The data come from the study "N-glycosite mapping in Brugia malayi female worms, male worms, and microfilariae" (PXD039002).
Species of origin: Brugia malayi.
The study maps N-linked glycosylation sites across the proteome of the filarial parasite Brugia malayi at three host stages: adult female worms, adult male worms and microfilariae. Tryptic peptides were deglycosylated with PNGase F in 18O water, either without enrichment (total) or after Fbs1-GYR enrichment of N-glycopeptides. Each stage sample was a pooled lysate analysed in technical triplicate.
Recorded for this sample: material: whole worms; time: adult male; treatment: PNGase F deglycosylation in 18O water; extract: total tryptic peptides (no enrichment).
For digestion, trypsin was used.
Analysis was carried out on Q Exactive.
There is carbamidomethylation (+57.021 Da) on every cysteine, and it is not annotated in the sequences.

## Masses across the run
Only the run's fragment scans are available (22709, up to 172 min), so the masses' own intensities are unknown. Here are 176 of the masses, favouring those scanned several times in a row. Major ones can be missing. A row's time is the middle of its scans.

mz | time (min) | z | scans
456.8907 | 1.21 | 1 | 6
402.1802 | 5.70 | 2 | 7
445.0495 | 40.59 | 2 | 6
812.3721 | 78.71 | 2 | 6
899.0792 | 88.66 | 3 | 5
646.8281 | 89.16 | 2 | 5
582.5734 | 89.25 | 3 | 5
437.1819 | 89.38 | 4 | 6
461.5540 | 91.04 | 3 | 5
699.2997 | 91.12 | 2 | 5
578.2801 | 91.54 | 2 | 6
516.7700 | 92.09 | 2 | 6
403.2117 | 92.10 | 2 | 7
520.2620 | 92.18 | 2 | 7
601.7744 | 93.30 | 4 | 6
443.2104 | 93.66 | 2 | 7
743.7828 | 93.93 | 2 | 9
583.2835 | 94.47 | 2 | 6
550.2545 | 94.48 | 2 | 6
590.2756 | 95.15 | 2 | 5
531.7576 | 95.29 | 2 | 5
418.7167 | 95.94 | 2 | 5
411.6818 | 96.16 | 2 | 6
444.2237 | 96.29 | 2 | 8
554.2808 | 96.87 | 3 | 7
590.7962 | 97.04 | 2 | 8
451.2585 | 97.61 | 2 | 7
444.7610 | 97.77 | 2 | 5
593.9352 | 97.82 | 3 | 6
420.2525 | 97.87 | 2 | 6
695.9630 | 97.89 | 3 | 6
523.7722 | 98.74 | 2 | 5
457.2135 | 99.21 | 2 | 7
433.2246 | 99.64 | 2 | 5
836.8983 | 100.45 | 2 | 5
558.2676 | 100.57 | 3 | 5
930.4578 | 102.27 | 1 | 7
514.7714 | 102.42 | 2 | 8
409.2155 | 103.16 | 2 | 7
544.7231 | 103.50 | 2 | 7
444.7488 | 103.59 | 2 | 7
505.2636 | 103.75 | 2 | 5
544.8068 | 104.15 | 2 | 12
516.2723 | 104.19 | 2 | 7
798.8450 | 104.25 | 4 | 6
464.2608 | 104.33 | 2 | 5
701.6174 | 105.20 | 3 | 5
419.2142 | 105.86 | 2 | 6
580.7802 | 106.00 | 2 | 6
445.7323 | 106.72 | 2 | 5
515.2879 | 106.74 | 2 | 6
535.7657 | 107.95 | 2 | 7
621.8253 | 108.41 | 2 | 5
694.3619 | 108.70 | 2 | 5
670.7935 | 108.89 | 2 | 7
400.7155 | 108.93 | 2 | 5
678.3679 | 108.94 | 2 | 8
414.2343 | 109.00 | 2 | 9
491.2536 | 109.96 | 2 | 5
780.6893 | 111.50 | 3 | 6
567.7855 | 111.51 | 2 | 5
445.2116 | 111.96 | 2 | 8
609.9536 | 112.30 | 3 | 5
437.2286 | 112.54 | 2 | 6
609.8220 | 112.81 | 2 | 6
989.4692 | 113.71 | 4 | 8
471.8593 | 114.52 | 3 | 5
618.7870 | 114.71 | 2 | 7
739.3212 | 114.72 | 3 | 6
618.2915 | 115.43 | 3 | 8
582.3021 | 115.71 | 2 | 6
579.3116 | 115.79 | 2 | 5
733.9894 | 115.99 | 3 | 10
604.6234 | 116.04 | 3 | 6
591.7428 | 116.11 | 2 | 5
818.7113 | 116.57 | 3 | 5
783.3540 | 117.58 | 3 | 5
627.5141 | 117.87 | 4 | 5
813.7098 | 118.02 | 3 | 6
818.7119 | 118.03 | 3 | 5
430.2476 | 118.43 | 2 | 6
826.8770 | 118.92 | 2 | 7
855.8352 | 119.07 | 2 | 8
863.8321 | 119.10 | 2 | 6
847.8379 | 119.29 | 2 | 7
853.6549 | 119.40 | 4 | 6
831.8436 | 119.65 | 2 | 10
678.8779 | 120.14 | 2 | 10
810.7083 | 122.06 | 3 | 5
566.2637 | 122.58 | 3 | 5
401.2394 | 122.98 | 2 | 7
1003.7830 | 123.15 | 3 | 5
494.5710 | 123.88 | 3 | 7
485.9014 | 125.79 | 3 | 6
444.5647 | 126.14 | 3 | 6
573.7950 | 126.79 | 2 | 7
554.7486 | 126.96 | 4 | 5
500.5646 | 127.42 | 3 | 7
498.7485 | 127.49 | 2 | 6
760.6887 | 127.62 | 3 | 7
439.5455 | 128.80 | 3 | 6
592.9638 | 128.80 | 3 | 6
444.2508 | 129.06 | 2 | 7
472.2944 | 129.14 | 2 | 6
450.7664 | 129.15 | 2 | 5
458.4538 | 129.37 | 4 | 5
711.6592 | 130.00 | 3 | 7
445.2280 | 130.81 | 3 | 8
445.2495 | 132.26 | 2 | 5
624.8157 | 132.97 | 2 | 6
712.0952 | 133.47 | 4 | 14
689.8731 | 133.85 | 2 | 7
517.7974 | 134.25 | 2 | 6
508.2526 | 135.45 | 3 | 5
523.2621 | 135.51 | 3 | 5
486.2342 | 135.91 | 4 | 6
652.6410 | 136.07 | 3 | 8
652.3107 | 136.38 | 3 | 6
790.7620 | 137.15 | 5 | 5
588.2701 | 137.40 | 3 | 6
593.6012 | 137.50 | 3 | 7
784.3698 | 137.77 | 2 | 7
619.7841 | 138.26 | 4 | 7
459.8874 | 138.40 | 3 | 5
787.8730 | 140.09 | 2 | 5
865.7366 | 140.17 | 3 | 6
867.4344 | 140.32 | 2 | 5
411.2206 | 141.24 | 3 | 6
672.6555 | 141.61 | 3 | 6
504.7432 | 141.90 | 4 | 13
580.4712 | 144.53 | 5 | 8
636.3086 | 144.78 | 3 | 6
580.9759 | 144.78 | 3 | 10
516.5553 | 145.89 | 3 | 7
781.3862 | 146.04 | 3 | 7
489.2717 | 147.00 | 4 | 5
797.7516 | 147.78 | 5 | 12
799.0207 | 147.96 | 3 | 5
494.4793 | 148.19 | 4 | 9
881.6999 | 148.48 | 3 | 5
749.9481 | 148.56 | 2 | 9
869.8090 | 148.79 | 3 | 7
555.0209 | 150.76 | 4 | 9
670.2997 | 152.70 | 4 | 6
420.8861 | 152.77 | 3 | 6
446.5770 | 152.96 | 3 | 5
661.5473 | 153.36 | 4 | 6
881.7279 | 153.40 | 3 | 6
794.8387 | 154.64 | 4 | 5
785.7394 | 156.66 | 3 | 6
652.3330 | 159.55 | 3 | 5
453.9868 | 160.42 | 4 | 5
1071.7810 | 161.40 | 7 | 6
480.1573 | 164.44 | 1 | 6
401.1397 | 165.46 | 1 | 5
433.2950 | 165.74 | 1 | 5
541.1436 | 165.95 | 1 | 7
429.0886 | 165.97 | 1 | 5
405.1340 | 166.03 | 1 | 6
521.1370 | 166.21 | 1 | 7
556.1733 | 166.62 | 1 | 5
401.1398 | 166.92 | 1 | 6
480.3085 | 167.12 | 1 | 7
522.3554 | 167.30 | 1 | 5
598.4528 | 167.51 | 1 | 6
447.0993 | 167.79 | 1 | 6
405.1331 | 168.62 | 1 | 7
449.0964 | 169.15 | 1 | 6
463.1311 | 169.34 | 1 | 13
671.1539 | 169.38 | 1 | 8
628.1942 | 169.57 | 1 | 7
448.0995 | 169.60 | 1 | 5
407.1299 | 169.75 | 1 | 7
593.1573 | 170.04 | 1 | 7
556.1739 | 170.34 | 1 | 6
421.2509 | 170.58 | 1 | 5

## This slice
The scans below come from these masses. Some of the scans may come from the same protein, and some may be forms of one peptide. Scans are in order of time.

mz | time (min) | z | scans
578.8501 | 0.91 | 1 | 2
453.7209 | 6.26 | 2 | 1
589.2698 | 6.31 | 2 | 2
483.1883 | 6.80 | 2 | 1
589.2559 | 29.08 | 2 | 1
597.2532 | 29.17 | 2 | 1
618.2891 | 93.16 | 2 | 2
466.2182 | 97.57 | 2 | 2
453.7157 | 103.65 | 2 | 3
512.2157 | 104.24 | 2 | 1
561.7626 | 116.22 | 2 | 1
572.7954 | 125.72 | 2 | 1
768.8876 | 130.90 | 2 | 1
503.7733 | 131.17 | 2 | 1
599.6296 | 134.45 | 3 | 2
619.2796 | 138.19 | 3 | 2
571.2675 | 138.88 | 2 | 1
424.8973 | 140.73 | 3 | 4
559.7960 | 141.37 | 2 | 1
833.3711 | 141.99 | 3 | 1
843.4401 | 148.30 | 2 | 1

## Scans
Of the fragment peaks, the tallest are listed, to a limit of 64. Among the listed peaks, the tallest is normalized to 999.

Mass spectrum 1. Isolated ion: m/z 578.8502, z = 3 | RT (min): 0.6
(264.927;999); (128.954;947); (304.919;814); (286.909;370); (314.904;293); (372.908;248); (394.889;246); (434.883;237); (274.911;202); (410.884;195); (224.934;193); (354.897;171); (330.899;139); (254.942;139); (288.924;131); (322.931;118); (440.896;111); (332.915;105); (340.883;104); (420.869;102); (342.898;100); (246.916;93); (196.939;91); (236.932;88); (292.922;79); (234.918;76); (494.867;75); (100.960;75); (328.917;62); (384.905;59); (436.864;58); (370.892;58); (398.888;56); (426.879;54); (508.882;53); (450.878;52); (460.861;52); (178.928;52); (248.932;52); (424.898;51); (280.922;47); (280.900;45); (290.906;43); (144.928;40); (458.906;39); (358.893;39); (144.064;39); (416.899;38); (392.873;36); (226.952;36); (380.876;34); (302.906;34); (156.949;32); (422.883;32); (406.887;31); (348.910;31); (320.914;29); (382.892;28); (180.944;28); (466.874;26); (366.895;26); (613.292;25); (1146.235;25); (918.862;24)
Potential peptides: no peptide assigned

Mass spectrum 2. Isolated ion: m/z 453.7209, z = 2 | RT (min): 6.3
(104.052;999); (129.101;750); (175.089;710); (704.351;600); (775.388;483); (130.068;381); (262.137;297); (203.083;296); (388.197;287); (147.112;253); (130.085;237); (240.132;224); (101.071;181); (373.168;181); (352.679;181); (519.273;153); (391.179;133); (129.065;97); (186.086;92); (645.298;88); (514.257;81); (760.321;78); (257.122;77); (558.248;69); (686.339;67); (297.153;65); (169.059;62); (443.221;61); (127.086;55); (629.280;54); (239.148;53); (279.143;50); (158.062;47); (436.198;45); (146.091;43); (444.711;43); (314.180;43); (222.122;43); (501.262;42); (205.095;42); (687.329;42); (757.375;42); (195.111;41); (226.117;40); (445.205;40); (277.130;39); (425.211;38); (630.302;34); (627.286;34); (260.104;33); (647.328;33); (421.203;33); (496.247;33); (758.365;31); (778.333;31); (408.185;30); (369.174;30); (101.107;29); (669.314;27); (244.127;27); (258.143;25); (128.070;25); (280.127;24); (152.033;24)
Potential peptides:
#1 MAGQKEDK (99%)
Labelled peaks:
104.052 imm. M
129.101 y1-H2O
175.089 a2
704.351 y6
775.388 y7
262.137 y2
203.083 b2
388.197 y7^2+
147.112 y1
130.085 y1-NH3
240.132 int KE-H2O
101.071 imm. Q
373.168 y3-H2O
352.679 y6^2+
519.273 y4
391.179 y3
129.065 int AG
186.086 int GQ
645.298 b6
760.321 b7
257.122 int AGQ
686.339 y6-H2O
443.221 int GQKE
444.711 precursor-H2O^2+
314.180 int GQK
501.262 y4-H2O
687.329 y6-NH3
757.375 y7-H2O
445.205 precursor-NH3^2+
630.302 y5-NH3
627.286 b6-H2O
260.104 b3
647.328 y5
758.365 y7-NH3
101.107 imm. K
244.127 y2-H2O
258.143 int KE

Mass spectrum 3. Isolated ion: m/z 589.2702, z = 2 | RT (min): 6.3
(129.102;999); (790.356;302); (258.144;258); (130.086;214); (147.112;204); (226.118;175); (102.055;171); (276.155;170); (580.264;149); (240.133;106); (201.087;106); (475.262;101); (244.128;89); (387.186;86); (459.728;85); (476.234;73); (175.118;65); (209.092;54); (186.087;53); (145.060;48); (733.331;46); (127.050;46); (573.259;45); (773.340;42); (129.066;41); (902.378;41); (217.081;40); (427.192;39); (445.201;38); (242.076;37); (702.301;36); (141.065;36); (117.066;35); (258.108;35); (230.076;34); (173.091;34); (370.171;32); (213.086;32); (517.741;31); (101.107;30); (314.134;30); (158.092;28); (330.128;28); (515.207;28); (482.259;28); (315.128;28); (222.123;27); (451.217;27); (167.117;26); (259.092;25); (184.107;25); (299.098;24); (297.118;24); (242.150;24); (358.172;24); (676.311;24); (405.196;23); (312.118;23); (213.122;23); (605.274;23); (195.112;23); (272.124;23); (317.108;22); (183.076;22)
Potential peptides:
#1 GSDKGGAEAEEK (99%)
Labelled peaks:
129.102 y1-H2O
790.356 y8
258.144 y2-H2O
130.086 y1-NH3
147.112 y1
102.055 imm. E
276.155 y2
580.264 precursor-H2O^2+
201.087 int AE
244.128 int DK
387.186 y3-H2O
459.728 y9^2+
476.234 y4
186.087 int GGA
145.060 b2
733.331 y7
127.050 b2-H2O
573.259 b7
773.340 b9
129.066 int GA
902.378 b10
427.192 b5-H2O
445.201 b5
242.076 b3-H2O
702.301 b8
117.066 a2
258.108 int GAE
173.091 int AE-CO
370.171 b4-H2O
101.107 imm. K
330.128 int EAE
315.128 int GGAE
451.217 y9-NH3^2+
259.092 int EE
358.172 int DKGG
676.311 y6
405.196 y3
312.118 int EAE-H2O
605.274 y5
272.124 int AEA
183.076 int AE-H2O

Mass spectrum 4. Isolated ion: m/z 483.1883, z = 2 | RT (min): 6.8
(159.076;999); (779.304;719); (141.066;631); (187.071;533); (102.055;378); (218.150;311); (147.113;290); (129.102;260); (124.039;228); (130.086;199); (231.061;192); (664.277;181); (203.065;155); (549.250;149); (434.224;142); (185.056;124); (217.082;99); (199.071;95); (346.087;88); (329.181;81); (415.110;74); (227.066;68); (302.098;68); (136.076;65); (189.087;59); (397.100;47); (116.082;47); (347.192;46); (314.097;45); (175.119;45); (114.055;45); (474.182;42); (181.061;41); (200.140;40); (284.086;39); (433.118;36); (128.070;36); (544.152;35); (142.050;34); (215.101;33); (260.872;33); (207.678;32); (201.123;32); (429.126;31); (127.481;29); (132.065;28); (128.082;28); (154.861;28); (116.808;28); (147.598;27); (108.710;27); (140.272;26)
Potential peptides:
#1 GEDDDSEAK (99%)
Labelled peaks:
159.076 a2
779.304 y7
187.071 b2
102.055 imm. E
218.150 y2
147.113 y1
129.102 y1-H2O
130.086 y1-NH3
231.061 int DD
664.277 y6
203.065 int DS
549.250 y5
434.224 y4
185.056 int DS-H2O
217.082 int SE
199.071 int SE-H2O
346.087 int DDD
329.181 y3-H2O
302.098 b3
189.087 int SE-CO
347.192 y3
474.182 precursor-H2O^2+
200.140 y2-H2O
284.086 b3-H2O
433.118 int DDDS
201.123 y2-NH3

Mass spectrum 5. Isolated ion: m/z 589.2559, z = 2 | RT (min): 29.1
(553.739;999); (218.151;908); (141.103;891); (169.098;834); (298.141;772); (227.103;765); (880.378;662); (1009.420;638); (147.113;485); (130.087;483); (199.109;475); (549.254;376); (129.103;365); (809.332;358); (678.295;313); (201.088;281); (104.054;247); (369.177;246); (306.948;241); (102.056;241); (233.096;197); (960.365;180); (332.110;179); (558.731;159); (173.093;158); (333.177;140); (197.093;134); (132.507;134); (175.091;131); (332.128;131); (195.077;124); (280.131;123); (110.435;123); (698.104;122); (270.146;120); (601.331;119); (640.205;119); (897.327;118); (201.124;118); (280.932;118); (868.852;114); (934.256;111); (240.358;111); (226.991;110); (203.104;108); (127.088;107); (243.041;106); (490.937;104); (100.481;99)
Potential peptides:
#1 APEAMETDDAK (99%)
Labelled peaks:
553.739 y10^2+
218.151 y2
141.103 a2
169.098 b2
298.141 b3
227.103 int PE
880.378 y8
1009.420 y9
147.113 y1
130.087 y1-NH3
199.109 int PE-CO
549.254 y5
129.103 y1-H2O
809.332 y7
678.295 y6
201.088 int EA
104.054 imm. M
369.177 b4
102.056 imm. E
960.365 b9
332.110 int TDD
173.093 int EA-CO
333.177 y3
332.128 int EAM
280.131 b3-H2O
270.146 a3
201.124 y2-NH3

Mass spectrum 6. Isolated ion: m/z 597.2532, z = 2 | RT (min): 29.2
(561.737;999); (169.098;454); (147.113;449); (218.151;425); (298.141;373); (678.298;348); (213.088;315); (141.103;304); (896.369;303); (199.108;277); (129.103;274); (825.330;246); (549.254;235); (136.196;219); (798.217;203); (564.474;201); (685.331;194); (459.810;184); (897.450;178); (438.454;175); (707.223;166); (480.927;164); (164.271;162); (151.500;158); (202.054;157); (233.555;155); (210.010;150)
Compared with scan 5, this peptide measures about 15.99 Da heavier. The peaks in common include scan 5's b2, b3, y1, y2, y5 and y6. Moved by the same mass, divided by the ion's charge: that scan's y7 to 825.330, y8 to 896.369, y10^2+ to 561.737.
Potential peptides:
#1 APEAM(ox)ETDDAK (99%)
Labelled peaks:
561.737 y10^2+
169.098 b2
147.113 y1
218.151 y2
298.141 b3
678.298 y6
141.103 a2
896.369 y8
129.103 y1-H2O
825.330 y7
549.254 y5

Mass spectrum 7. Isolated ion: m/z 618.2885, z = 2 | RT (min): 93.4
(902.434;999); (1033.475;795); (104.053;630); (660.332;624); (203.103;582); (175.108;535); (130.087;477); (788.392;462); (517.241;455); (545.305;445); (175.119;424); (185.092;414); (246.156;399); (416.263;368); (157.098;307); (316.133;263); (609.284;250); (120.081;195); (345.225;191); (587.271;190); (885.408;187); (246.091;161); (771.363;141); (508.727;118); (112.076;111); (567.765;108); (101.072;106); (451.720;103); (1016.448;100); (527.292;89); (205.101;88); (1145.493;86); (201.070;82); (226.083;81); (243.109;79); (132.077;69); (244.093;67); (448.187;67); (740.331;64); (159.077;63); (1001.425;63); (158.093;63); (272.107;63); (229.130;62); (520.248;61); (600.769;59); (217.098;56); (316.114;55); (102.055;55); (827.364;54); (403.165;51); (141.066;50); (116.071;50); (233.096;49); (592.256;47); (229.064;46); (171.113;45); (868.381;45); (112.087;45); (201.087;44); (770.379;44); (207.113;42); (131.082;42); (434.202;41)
Potential peptides:
#1 TTMNQDEAVAR (99%)
Labelled peaks:
902.434 y8
1033.475 y9
104.053 imm. M
660.332 y6
203.103 b2
175.108 a2
788.392 y7
517.241 y9^2+
545.305 y5
175.119 y1
185.092 b2-H2O
246.156 y2
416.263 y4
316.133 b3-H2O
609.284 precursor-H2O^2+
345.225 y3
885.408 y8-NH3
246.091 int MN
771.363 y7-NH3
508.727 y9-NH3^2+
567.765 y10^2+
101.072 imm. Q
451.720 y8^2+
1016.448 y9-NH3
527.292 y5-H2O
205.101 int TM-CO
243.109 int NQ
244.093 int QD
448.187 b4
158.093 y1-NH3
229.130 y2-NH3
316.114 int DEA
102.055 imm. E
233.096 int TM
171.113 int AV
112.087 imm. R-NH3
201.087 int EA
770.379 y7-H2O

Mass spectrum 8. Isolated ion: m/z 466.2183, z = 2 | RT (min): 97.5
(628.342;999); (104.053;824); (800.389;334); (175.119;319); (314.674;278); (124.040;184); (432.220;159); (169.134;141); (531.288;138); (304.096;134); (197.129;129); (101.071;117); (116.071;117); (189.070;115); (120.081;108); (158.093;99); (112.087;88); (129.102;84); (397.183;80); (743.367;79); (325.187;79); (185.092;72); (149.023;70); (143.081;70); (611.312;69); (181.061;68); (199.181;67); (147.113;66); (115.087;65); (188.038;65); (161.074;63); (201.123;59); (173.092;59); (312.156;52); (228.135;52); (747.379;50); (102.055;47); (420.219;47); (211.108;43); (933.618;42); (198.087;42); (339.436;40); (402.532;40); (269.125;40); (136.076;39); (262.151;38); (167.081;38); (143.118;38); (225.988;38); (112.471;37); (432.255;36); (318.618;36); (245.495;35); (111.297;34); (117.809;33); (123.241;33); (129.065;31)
Potential peptides:
#1 MGDPVQER (99%)
Labelled peaks:
628.342 y5
104.053 imm. M
800.389 y7
175.119 y1
314.674 y5^2+
432.220 y3
169.134 int PV-CO
531.288 y4
304.096 b3
197.129 int PV
101.071 imm. Q
189.070 b2
158.093 y1-NH3
112.087 imm. R-NH3
743.367 y6
325.187 int PVQ
611.312 y5-NH3
161.074 a2
312.156 int DPV
228.135 int VQ
102.055 imm. E

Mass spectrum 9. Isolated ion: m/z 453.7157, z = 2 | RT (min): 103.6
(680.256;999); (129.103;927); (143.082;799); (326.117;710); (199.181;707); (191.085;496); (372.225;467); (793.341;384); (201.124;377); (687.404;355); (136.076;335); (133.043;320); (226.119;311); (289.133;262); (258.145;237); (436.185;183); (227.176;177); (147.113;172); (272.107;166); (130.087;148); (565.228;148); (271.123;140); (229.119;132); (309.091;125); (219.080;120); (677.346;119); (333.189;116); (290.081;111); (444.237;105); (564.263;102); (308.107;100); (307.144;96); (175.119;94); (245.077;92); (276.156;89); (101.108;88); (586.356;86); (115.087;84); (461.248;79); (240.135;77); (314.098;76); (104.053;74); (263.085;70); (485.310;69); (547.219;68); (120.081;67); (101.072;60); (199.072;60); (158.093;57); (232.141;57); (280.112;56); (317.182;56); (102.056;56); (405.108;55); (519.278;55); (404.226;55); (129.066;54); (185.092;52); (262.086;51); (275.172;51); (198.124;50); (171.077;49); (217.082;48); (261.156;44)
Potential peptides:
#1 LLDECEK (99%)
Labelled peaks:
680.256 y5
129.103 y1-H2O
199.181 a2
793.341 y6
133.043 imm. C(cam)
258.145 y2-H2O
436.185 y3
227.176 b2
147.113 y1
130.087 y1-NH3
565.228 y4
276.156 y2
101.108 imm. K
547.219 y4-H2O
102.056 imm. E
405.108 int DEC

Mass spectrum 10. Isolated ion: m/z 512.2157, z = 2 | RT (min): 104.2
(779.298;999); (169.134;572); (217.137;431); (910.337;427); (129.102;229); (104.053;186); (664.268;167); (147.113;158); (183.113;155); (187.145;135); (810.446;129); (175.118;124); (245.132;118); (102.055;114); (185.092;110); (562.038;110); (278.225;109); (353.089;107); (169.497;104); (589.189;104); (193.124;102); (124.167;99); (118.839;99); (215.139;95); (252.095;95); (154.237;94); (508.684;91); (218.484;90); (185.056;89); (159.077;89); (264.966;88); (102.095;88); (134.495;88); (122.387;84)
Potential peptides:
#1 IMDDEMNR (98%)
Labelled peaks:
779.298 y6
217.137 a2
910.337 y7
104.053 imm. M
664.268 y5
175.118 y1
245.132 b2
102.055 imm. E

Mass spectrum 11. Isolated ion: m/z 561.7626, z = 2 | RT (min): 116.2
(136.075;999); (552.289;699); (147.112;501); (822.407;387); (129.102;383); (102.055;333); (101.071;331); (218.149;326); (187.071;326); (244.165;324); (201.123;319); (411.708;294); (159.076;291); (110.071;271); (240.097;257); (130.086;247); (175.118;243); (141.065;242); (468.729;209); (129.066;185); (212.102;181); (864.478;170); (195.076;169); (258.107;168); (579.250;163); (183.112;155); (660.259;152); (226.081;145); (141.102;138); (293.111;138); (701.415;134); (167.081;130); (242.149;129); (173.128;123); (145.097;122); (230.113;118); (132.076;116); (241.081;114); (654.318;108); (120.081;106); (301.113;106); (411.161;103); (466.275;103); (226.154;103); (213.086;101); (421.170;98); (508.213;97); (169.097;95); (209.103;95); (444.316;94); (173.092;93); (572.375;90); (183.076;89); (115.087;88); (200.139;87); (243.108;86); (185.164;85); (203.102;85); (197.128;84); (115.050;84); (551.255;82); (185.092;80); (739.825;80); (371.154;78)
Potential peptides:
#1 GENPASDHAPK (99%)
Labelled peaks:
147.112 y1
822.407 y8
129.102 y1-H2O
102.055 imm. E
187.071 b2
244.165 y2
411.708 y8^2+
159.076 a2
110.071 imm. H
130.086 y1-NH3
468.729 y9^2+
579.250 int PASDHA
654.318 y6
301.113 b3
411.161 int ASDH
226.154 y2-H2O
508.213 int PASDH
371.154 int PASD

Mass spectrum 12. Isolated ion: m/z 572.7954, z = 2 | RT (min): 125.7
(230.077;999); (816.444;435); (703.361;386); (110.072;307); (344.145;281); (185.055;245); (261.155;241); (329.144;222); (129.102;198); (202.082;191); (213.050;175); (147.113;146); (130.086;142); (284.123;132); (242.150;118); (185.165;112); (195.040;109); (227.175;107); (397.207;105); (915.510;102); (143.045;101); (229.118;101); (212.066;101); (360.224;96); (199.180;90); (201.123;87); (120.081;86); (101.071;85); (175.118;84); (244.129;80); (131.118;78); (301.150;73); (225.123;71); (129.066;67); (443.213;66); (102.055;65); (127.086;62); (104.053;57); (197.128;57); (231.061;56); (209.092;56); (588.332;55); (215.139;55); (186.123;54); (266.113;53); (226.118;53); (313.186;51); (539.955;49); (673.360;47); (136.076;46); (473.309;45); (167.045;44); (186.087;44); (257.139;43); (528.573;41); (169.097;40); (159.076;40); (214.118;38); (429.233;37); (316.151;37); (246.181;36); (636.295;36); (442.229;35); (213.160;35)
Potential peptides:
#1 DNVIDDIVNK (99%)
Labelled peaks:
230.077 b2
816.444 y7
703.361 y6
344.145 int IDD
261.155 y2
329.144 b3
129.102 y1-H2O
202.082 a2
213.050 b2-NH3
147.113 y1
130.086 y1-NH3
185.165 int VI-CO
915.510 y8
229.118 int ID
212.066 b2-H2O
360.224 y3
201.123 int ID-CO
244.129 y2-NH3
301.150 a3
443.213 int VIDD
231.061 int DD
588.332 y5
186.123 int NV-CO
473.309 y4
214.118 int NV
442.229 b4
213.160 int VI

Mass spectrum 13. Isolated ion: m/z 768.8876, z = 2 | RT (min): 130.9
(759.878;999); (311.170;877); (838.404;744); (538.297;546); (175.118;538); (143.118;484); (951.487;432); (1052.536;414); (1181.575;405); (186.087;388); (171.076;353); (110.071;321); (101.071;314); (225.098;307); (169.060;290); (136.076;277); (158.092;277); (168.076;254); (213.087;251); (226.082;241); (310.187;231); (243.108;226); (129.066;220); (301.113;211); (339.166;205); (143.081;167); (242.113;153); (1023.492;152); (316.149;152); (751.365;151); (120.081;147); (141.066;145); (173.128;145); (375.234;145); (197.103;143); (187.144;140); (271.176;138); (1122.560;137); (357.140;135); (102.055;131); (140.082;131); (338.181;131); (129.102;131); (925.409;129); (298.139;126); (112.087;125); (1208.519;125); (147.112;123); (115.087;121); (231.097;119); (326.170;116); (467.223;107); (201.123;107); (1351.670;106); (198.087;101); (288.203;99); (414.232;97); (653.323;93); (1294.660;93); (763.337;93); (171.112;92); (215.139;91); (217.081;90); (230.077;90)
Potential peptides:
#1 QGGIETIANDYSLR (99%)
Labelled peaks:
759.878 precursor-H2O^2+
838.404 y7
538.297 y4
175.118 y1
143.118 int GI-CO
951.487 y8
1052.536 y9
1181.575 y10
186.087 b2
101.071 a1
225.098 b3-H2O
169.060 b2-NH3
136.076 imm. Y
158.092 a2
168.076 b2-H2O
213.087 int ET-H2O
226.082 b3-NH3
243.108 b3
301.113 int AND
339.166 b4-NH3
173.128 int SL-CO
375.234 y3
187.144 int TI-CO
271.176 y2-NH3
102.055 imm. E
338.181 b4-H2O
112.087 imm. R-NH3
231.097 int ET
467.223 b5-H2O
201.123 int SL
1351.670 y12
288.203 y2
653.323 y5
1294.660 y11
171.112 int GI
215.139 int TI
230.077 int ND

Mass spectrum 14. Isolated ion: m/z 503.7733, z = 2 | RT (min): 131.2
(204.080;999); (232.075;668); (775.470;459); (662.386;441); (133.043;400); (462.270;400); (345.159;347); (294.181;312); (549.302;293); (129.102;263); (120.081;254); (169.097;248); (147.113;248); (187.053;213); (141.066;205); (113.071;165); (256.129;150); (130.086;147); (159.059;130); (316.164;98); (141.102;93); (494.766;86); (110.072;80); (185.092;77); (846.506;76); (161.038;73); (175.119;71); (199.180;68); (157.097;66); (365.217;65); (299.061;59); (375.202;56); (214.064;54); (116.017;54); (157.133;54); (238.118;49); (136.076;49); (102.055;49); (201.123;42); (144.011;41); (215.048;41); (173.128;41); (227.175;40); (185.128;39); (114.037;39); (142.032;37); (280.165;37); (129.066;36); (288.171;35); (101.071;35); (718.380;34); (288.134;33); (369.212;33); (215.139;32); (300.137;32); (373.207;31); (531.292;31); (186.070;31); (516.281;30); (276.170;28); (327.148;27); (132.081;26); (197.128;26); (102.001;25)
Potential peptides:
#1 CAILSPAFK (99%)
Labelled peaks:
204.080 a2
232.075 b2
775.470 y7
662.386 y6
133.043 a1
462.270 y4
345.159 b3
294.181 y2
549.302 y5
129.102 y1-H2O
120.081 imm. F
169.097 int PA
147.113 y1
256.129 int SPA
130.086 y1-NH3
316.164 int PAF
141.102 int PA-CO
494.766 precursor-H2O^2+
185.092 int SP
846.506 y8
199.180 int IL-CO
157.097 int SP-CO
365.217 y3
214.064 b2-H2O
157.133 int AI-CO
238.118 int SPA-H2O
201.123 int LS
173.128 int LS-CO
227.175 int IL
185.128 int AI
369.212 int LSPA
531.292 y5-H2O
276.170 y2-H2O
327.148 b3-H2O

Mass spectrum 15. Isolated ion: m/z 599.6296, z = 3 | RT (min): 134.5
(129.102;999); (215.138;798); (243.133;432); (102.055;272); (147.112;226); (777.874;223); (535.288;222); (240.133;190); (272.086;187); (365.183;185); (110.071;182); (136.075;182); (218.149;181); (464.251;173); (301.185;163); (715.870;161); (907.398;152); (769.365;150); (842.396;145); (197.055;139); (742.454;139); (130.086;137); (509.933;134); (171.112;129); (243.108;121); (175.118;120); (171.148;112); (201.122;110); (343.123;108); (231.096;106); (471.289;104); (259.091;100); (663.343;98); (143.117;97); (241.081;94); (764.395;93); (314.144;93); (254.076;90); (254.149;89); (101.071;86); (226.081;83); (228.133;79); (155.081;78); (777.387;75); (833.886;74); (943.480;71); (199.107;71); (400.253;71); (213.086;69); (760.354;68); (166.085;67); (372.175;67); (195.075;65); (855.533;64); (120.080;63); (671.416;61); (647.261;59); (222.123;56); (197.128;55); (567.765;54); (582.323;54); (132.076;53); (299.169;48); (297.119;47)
Potential peptides:
#1 LEEEKYDINQAVM(ox)AK (99%)
Labelled peaks:
129.102 y1-H2O
215.138 a2
243.133 b2
102.055 imm. E
147.112 y1
777.874 y13^2+
535.288 y5
365.183 y3
136.075 imm. Y
218.149 y2
464.251 y4
301.185 y3-CH4SO
907.398 b7
769.365 y13-NH3^2+
842.396 y14^2+
130.086 y1-NH3
171.112 int AV
243.108 int NQ
201.122 y2-NH3
231.096 int EE-CO
471.289 y5-CH4SO
259.091 int EE
663.343 y6
143.117 int AV-CO
241.081 int EE-H2O
314.144 int NQA
101.071 imm. Q
228.133 int IN
777.387 y7
833.886 y14-NH3^2+
400.253 y4-CH4SO
372.175 b3
567.765 b9^2+
299.169 int QAV

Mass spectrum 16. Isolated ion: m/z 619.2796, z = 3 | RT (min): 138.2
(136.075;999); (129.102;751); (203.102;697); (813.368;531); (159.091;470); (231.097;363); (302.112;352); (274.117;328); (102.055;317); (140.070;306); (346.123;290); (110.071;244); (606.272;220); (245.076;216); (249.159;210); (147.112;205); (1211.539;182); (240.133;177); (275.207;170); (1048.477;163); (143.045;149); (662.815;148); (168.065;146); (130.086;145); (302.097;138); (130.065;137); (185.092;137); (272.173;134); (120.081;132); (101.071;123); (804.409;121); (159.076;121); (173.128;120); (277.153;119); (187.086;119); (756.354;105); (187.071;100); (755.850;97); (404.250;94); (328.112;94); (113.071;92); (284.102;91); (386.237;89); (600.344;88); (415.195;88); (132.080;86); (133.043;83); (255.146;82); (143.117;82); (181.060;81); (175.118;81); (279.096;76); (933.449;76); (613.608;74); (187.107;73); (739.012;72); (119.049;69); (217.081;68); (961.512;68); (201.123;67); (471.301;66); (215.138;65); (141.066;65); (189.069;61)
Potential peptides:
#1 TEDWLYDEGEDVEKK (99%)
Labelled peaks:
136.075 imm. Y
129.102 y1-H2O
203.102 a2
813.368 y13^2+
159.091 imm. W
231.097 b2
302.112 int DW
274.117 int DW-CO
102.055 imm. E
346.123 b3
606.272 y10^2+
245.076 int ED
249.159 int LY-CO
147.112 y1
1211.539 y10
275.207 y2
1048.477 y9
662.815 y11^2+
130.086 y1-NH3
302.097 int DEG
804.409 y7
159.076 int EG-CO
277.153 int LY
756.354 y12^2+ isotope
187.071 int EG
755.850 y12^2+
404.250 y3
328.112 b3-H2O
386.237 y3-H2O
415.195 int DWL
279.096 int YD
933.449 y8
613.608 precursor-NH3^3+
217.081 int ED-CO

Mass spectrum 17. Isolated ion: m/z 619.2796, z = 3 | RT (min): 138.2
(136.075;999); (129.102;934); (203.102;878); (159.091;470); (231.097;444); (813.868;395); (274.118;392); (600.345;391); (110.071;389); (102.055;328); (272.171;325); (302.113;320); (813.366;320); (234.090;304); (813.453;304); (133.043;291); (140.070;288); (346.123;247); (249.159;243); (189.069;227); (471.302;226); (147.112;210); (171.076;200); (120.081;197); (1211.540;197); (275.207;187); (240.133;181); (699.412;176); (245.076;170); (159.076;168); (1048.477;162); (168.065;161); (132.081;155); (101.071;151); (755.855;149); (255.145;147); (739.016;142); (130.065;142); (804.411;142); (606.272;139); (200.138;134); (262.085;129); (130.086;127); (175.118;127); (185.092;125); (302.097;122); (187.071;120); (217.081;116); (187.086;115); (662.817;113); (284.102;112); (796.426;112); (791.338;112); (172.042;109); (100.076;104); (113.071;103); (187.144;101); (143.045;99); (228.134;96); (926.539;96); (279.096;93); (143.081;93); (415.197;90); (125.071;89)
The same precursor as scan 16 and at about the same time. The peaks in common include that scan's y2, y7, y9, y10, y10^2+, y11^2+, y12^2+ and y13^2+.
Potential peptides:
#1 TEDWLYDEGEDVEKK (99%)
Labelled peaks:
136.075 imm. Y
129.102 y1-H2O
203.102 a2
159.091 imm. W
231.097 b2
813.868 y13^2+ isotope
102.055 imm. E
813.366 y13^2+
346.123 b3
147.112 y1
1211.540 y10
275.207 y2
1048.477 y9
755.855 y12^2+
804.411 y7
606.272 y10^2+
130.086 y1-NH3
302.097 int DEG
662.817 y11^2+
415.197 int DWL
Likely co-fragmented peptide: CTGSGDHQFATDDGTLNVEAKPR (4+), giving y1 175.118, b2 262.085, y2 272.171, y4 471.302, y5 600.345, y6 699.412, y7 813.453, y8 926.539

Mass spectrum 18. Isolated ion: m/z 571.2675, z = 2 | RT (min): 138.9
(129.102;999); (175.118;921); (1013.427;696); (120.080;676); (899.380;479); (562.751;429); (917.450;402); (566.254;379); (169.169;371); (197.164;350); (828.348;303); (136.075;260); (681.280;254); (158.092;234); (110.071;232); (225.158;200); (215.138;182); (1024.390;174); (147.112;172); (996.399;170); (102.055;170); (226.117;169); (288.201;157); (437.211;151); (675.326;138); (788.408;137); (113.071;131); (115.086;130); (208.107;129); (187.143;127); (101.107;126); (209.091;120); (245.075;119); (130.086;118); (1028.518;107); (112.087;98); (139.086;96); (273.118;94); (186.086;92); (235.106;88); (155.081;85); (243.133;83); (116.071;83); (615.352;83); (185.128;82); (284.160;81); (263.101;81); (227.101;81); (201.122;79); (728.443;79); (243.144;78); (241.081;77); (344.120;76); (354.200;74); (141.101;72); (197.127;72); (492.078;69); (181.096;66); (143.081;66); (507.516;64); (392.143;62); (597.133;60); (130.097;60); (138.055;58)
Potential peptides:
#1 KNAFDEFDR (99%)
Labelled peaks:
175.118 y1
1013.427 y8
120.080 imm. F
899.380 y7
562.751 precursor-NH3^2+
566.254 y4
828.348 y6
681.280 y5
158.092 y1-NH3
996.399 y8-NH3
102.055 imm. E
226.117 b2-NH3
437.211 y3
101.107 a1
245.075 int DE
112.087 imm. R-NH3
273.118 y2-NH3
186.086 int NA
235.106 int FD-CO
263.101 int FD
243.144 b2
392.143 int FDE

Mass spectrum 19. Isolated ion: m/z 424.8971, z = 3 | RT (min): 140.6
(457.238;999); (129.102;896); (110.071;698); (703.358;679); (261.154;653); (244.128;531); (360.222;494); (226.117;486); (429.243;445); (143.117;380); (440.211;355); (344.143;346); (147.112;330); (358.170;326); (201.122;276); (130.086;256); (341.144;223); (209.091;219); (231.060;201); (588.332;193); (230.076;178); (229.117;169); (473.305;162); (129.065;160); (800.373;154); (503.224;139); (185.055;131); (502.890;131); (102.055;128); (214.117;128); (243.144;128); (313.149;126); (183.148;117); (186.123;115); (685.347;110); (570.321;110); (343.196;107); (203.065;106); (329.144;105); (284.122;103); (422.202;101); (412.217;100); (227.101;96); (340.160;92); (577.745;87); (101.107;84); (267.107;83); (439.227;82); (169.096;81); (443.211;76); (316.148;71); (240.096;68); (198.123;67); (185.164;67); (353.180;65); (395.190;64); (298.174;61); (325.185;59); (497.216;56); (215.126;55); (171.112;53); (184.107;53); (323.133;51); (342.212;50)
Relative to scan 12, the neutral mass is about 128.09 Da heavier. Recurring here: that scan's y1, y2, y3, y4, y5 and y6. Shifted by that mass: that scan's b2 to 358.170 (b3 here), b3 to 457.238 (b4 here), b4 to 570.321 (b5 here).
Potential peptides:
#1 KDNVIDDIVNK (99%)
Labelled peaks:
457.238 b4
129.102 y1-H2O
703.358 y6
261.154 y2
244.128 b2
360.222 y3
226.117 b2-H2O
429.243 a4
440.211 b4-NH3
344.143 int IDD
147.112 y1
358.170 b3
201.122 int ID-CO
130.086 y1-NH3
341.144 b3-NH3
231.060 int DD
588.332 y5
230.076 int DN
229.117 int ID
473.305 y4
800.373 b7
214.117 int NV
243.144 y2-H2O
186.123 int NV-CO
685.347 b6
570.321 b5
343.196 y3-NH3
203.065 int DD-CO
329.144 int DNV
227.101 b2-NH3
340.160 b3-H2O
101.107 a1
439.227 b4-H2O
443.211 int VIDD
342.212 y3-H2O

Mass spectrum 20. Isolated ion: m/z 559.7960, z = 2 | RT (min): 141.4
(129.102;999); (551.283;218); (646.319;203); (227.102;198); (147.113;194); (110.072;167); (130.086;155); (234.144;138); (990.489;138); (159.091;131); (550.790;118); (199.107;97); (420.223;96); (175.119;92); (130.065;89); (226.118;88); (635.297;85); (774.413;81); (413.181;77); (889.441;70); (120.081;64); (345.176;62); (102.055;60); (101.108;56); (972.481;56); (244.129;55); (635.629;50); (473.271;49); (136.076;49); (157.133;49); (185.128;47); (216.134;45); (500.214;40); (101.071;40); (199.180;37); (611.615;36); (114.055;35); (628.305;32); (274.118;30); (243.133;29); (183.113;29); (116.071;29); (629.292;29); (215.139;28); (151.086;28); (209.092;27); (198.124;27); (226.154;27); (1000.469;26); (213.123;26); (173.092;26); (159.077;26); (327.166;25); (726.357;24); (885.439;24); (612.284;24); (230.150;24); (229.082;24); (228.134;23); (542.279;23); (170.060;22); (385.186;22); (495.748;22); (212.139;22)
Potential peptides:
#1 KTDKPEWSK (99%)
Labelled peaks:
129.102 y1-H2O
551.283 precursor-NH3^2+
646.319 y5
227.102 int PE
147.113 y1
130.086 y1-NH3
234.144 y2
990.489 y8
159.091 imm. W
550.790 precursor-H2O^2+
199.107 int PE-CO
420.223 y3
774.413 y6
413.181 int PEW
889.441 y7
345.176 b3
102.055 imm. E
101.108 a1
972.481 b8
244.129 int DK
473.271 b4
216.134 y2-H2O
500.214 int PEWS
628.305 y5-H2O
274.118 int WS
629.292 y5-NH3
209.092 int PE-H2O
226.154 int KP
213.123 b2-NH3
327.166 b3-H2O
885.439 b7
230.150 b2
228.134 b4-H2O^2+
495.748 y8^2+
212.139 b2-H2O

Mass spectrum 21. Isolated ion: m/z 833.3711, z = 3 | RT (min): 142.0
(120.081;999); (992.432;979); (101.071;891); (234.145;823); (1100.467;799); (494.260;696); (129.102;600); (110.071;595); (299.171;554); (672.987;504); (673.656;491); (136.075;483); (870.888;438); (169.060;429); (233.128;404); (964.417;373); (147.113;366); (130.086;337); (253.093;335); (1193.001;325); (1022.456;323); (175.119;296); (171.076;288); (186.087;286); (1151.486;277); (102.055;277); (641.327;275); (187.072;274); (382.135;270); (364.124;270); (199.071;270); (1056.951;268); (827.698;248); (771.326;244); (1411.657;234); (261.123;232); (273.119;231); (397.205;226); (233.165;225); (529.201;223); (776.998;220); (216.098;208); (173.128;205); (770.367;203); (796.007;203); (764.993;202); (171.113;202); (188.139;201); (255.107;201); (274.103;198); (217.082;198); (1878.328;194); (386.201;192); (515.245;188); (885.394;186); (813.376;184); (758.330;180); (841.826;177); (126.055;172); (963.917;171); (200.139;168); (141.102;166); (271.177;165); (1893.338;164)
Potential peptides:
#1 IGQSEGGEN(deam)DVFIEHDEFPYSK (98%)
Labelled peaks:
120.081 imm. F
992.432 y17^2+
101.071 imm. Q
234.145 y2
1100.467 y19^2+
494.260 y4
129.102 y1-H2O
110.071 imm. H
299.171 b3
136.075 imm. Y
870.888 y14^2+
169.060 int EG-H2O
233.128 int PY-CO
964.417 y16^2+ isotope
147.113 y1
130.086 y1-NH3
253.093 int HD
1193.001 y21^2+
1022.456 y8
186.087 int GQ
1151.486 y9
102.055 imm. E
641.327 y5
187.072 int EG
382.135 int EHD
364.124 int EHD-H2O
199.071 int SE-H2O
1056.951 y18^2+
827.698 precursor-NH3^3+
1411.657 y11
261.123 int PY
273.119 int GQS
397.205 y3
529.201 int HDEF
216.098 int QS
770.367 y6
171.113 b2
255.107 int GQS-H2O
274.103 int SEG
217.082 int SE
386.201 b4
515.245 b5
885.394 y7
813.376 y13^2+
758.330 b8
963.917 y16^2+
271.177 a3

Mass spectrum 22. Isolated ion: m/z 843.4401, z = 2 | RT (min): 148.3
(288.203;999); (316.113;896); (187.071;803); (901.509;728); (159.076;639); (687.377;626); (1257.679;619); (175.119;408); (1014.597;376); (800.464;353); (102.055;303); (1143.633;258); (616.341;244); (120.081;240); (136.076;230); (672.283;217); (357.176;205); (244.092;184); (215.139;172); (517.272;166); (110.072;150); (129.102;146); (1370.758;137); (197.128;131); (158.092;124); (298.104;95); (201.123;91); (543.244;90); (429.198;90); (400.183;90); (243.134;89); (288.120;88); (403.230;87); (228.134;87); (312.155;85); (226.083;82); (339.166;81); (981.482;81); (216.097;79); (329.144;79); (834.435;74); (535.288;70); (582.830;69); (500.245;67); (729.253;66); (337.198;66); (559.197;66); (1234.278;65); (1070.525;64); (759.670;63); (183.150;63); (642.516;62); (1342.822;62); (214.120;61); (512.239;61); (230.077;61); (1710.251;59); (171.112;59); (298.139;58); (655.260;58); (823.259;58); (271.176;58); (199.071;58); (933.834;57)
Potential peptides:
#1 DAEINELTIAVNDLR (99%)
Labelled peaks:
288.203 y2
316.113 b3
187.071 b2
901.509 y8
159.076 a2
687.377 y6
1257.679 y11
175.119 y1
1014.597 y9
800.464 y7
102.055 imm. E
1143.633 y10
616.341 y5
672.283 b6
357.176 int EIN
244.092 int NE
215.139 int LT
517.272 y4
1370.758 y12
197.128 int LT-H2O
158.092 y1-NH3
298.104 b3-H2O
543.244 b5
429.198 b4
400.183 int AVND
243.134 int EI
288.120 a3
403.230 y3
228.134 int IN
226.083 int NE-H2O
339.166 int EIN-H2O
981.482 b9-H2O
216.097 int NE-CO
329.144 int VND
834.435 precursor-H2O^2+
500.245 y4-NH3
214.120 int VN
230.077 int ND
171.112 int AV
655.260 b6-NH3
271.176 y2-NH3

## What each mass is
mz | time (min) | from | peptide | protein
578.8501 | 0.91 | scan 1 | unlabelled | -
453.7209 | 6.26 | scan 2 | MAGQKEDK | Bm7540 (A0A0H5SLJ5)
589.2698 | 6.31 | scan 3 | GSDKGGAEAEEK | Bm7540 (A0A0H5SLJ5)
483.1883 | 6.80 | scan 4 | GEDDDSEAK | Bm7540 (A0A0H5SLJ5)
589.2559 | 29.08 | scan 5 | APEAMETDDAK | bma-hsp-110
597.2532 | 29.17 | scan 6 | APEAM(ox)ETDDAK | bma-hsp-110
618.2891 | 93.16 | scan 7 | TTMNQDEAVAR | bma-hsp-110
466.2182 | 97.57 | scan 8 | MGDPVQER | bma-hsp-110
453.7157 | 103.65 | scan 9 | LLDECEK | bma-hsp-110
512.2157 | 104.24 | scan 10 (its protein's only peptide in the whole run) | IMDDEMNR | bma-hxk-1.3 (rests on one peptide)
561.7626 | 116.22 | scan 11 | GENPASDHAPK | bma-hsp-110
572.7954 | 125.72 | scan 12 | DNVIDDIVNK | Bm7540 (A0A0H5SLJ5)
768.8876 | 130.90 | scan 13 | QGGIETIANDYSLR | bma-hsp-110
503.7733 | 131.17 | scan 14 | CAILSPAFK | bma-hsp-110
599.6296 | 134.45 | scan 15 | LEEEKYDINQAVM(ox)AK | Bm7540 (A0A0H5SLJ5)
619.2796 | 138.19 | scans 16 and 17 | TEDWLYDEGEDVEKK | bma-hsp-110
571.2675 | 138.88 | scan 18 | KNAFDEFDR | bma-hsp-110
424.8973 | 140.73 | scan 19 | KDNVIDDIVNK | Bm7540 (A0A0H5SLJ5)
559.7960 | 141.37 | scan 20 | KTDKPEWSK | Bm7540 (A0A0H5SLJ5)
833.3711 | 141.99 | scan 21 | IGQSEGGEN(deam)DVFIEHDEFPYSK | bma-hsp-110
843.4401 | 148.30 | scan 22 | DAEINELTIAVNDLR | Bm7540 (A0A0H5SLJ5)

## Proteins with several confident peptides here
- Scans 2, 3, 4, 12, 15, 19, 20 and 22: 8 peptides of Bm7540 (Bm1_35060, A0A0H5SLJ5). These scans cover residues 25-33, 131-160, 181-188, 200-210, 215-223 and 225-236 of its 278 residues.
- Scans 5, 6, 7, 8, 9, 11, 13, 14, 16, 17, 18 and 21: 10 peptides of BMA-HSP-110 (bma-hsp-110, A0A0K0IYH1). These scans cover residues 20-33, 268-274, 366-376, 382-390, 411-432, 515-525, 640-654, 666-673, 681-689 and 793-803 of its 817 residues.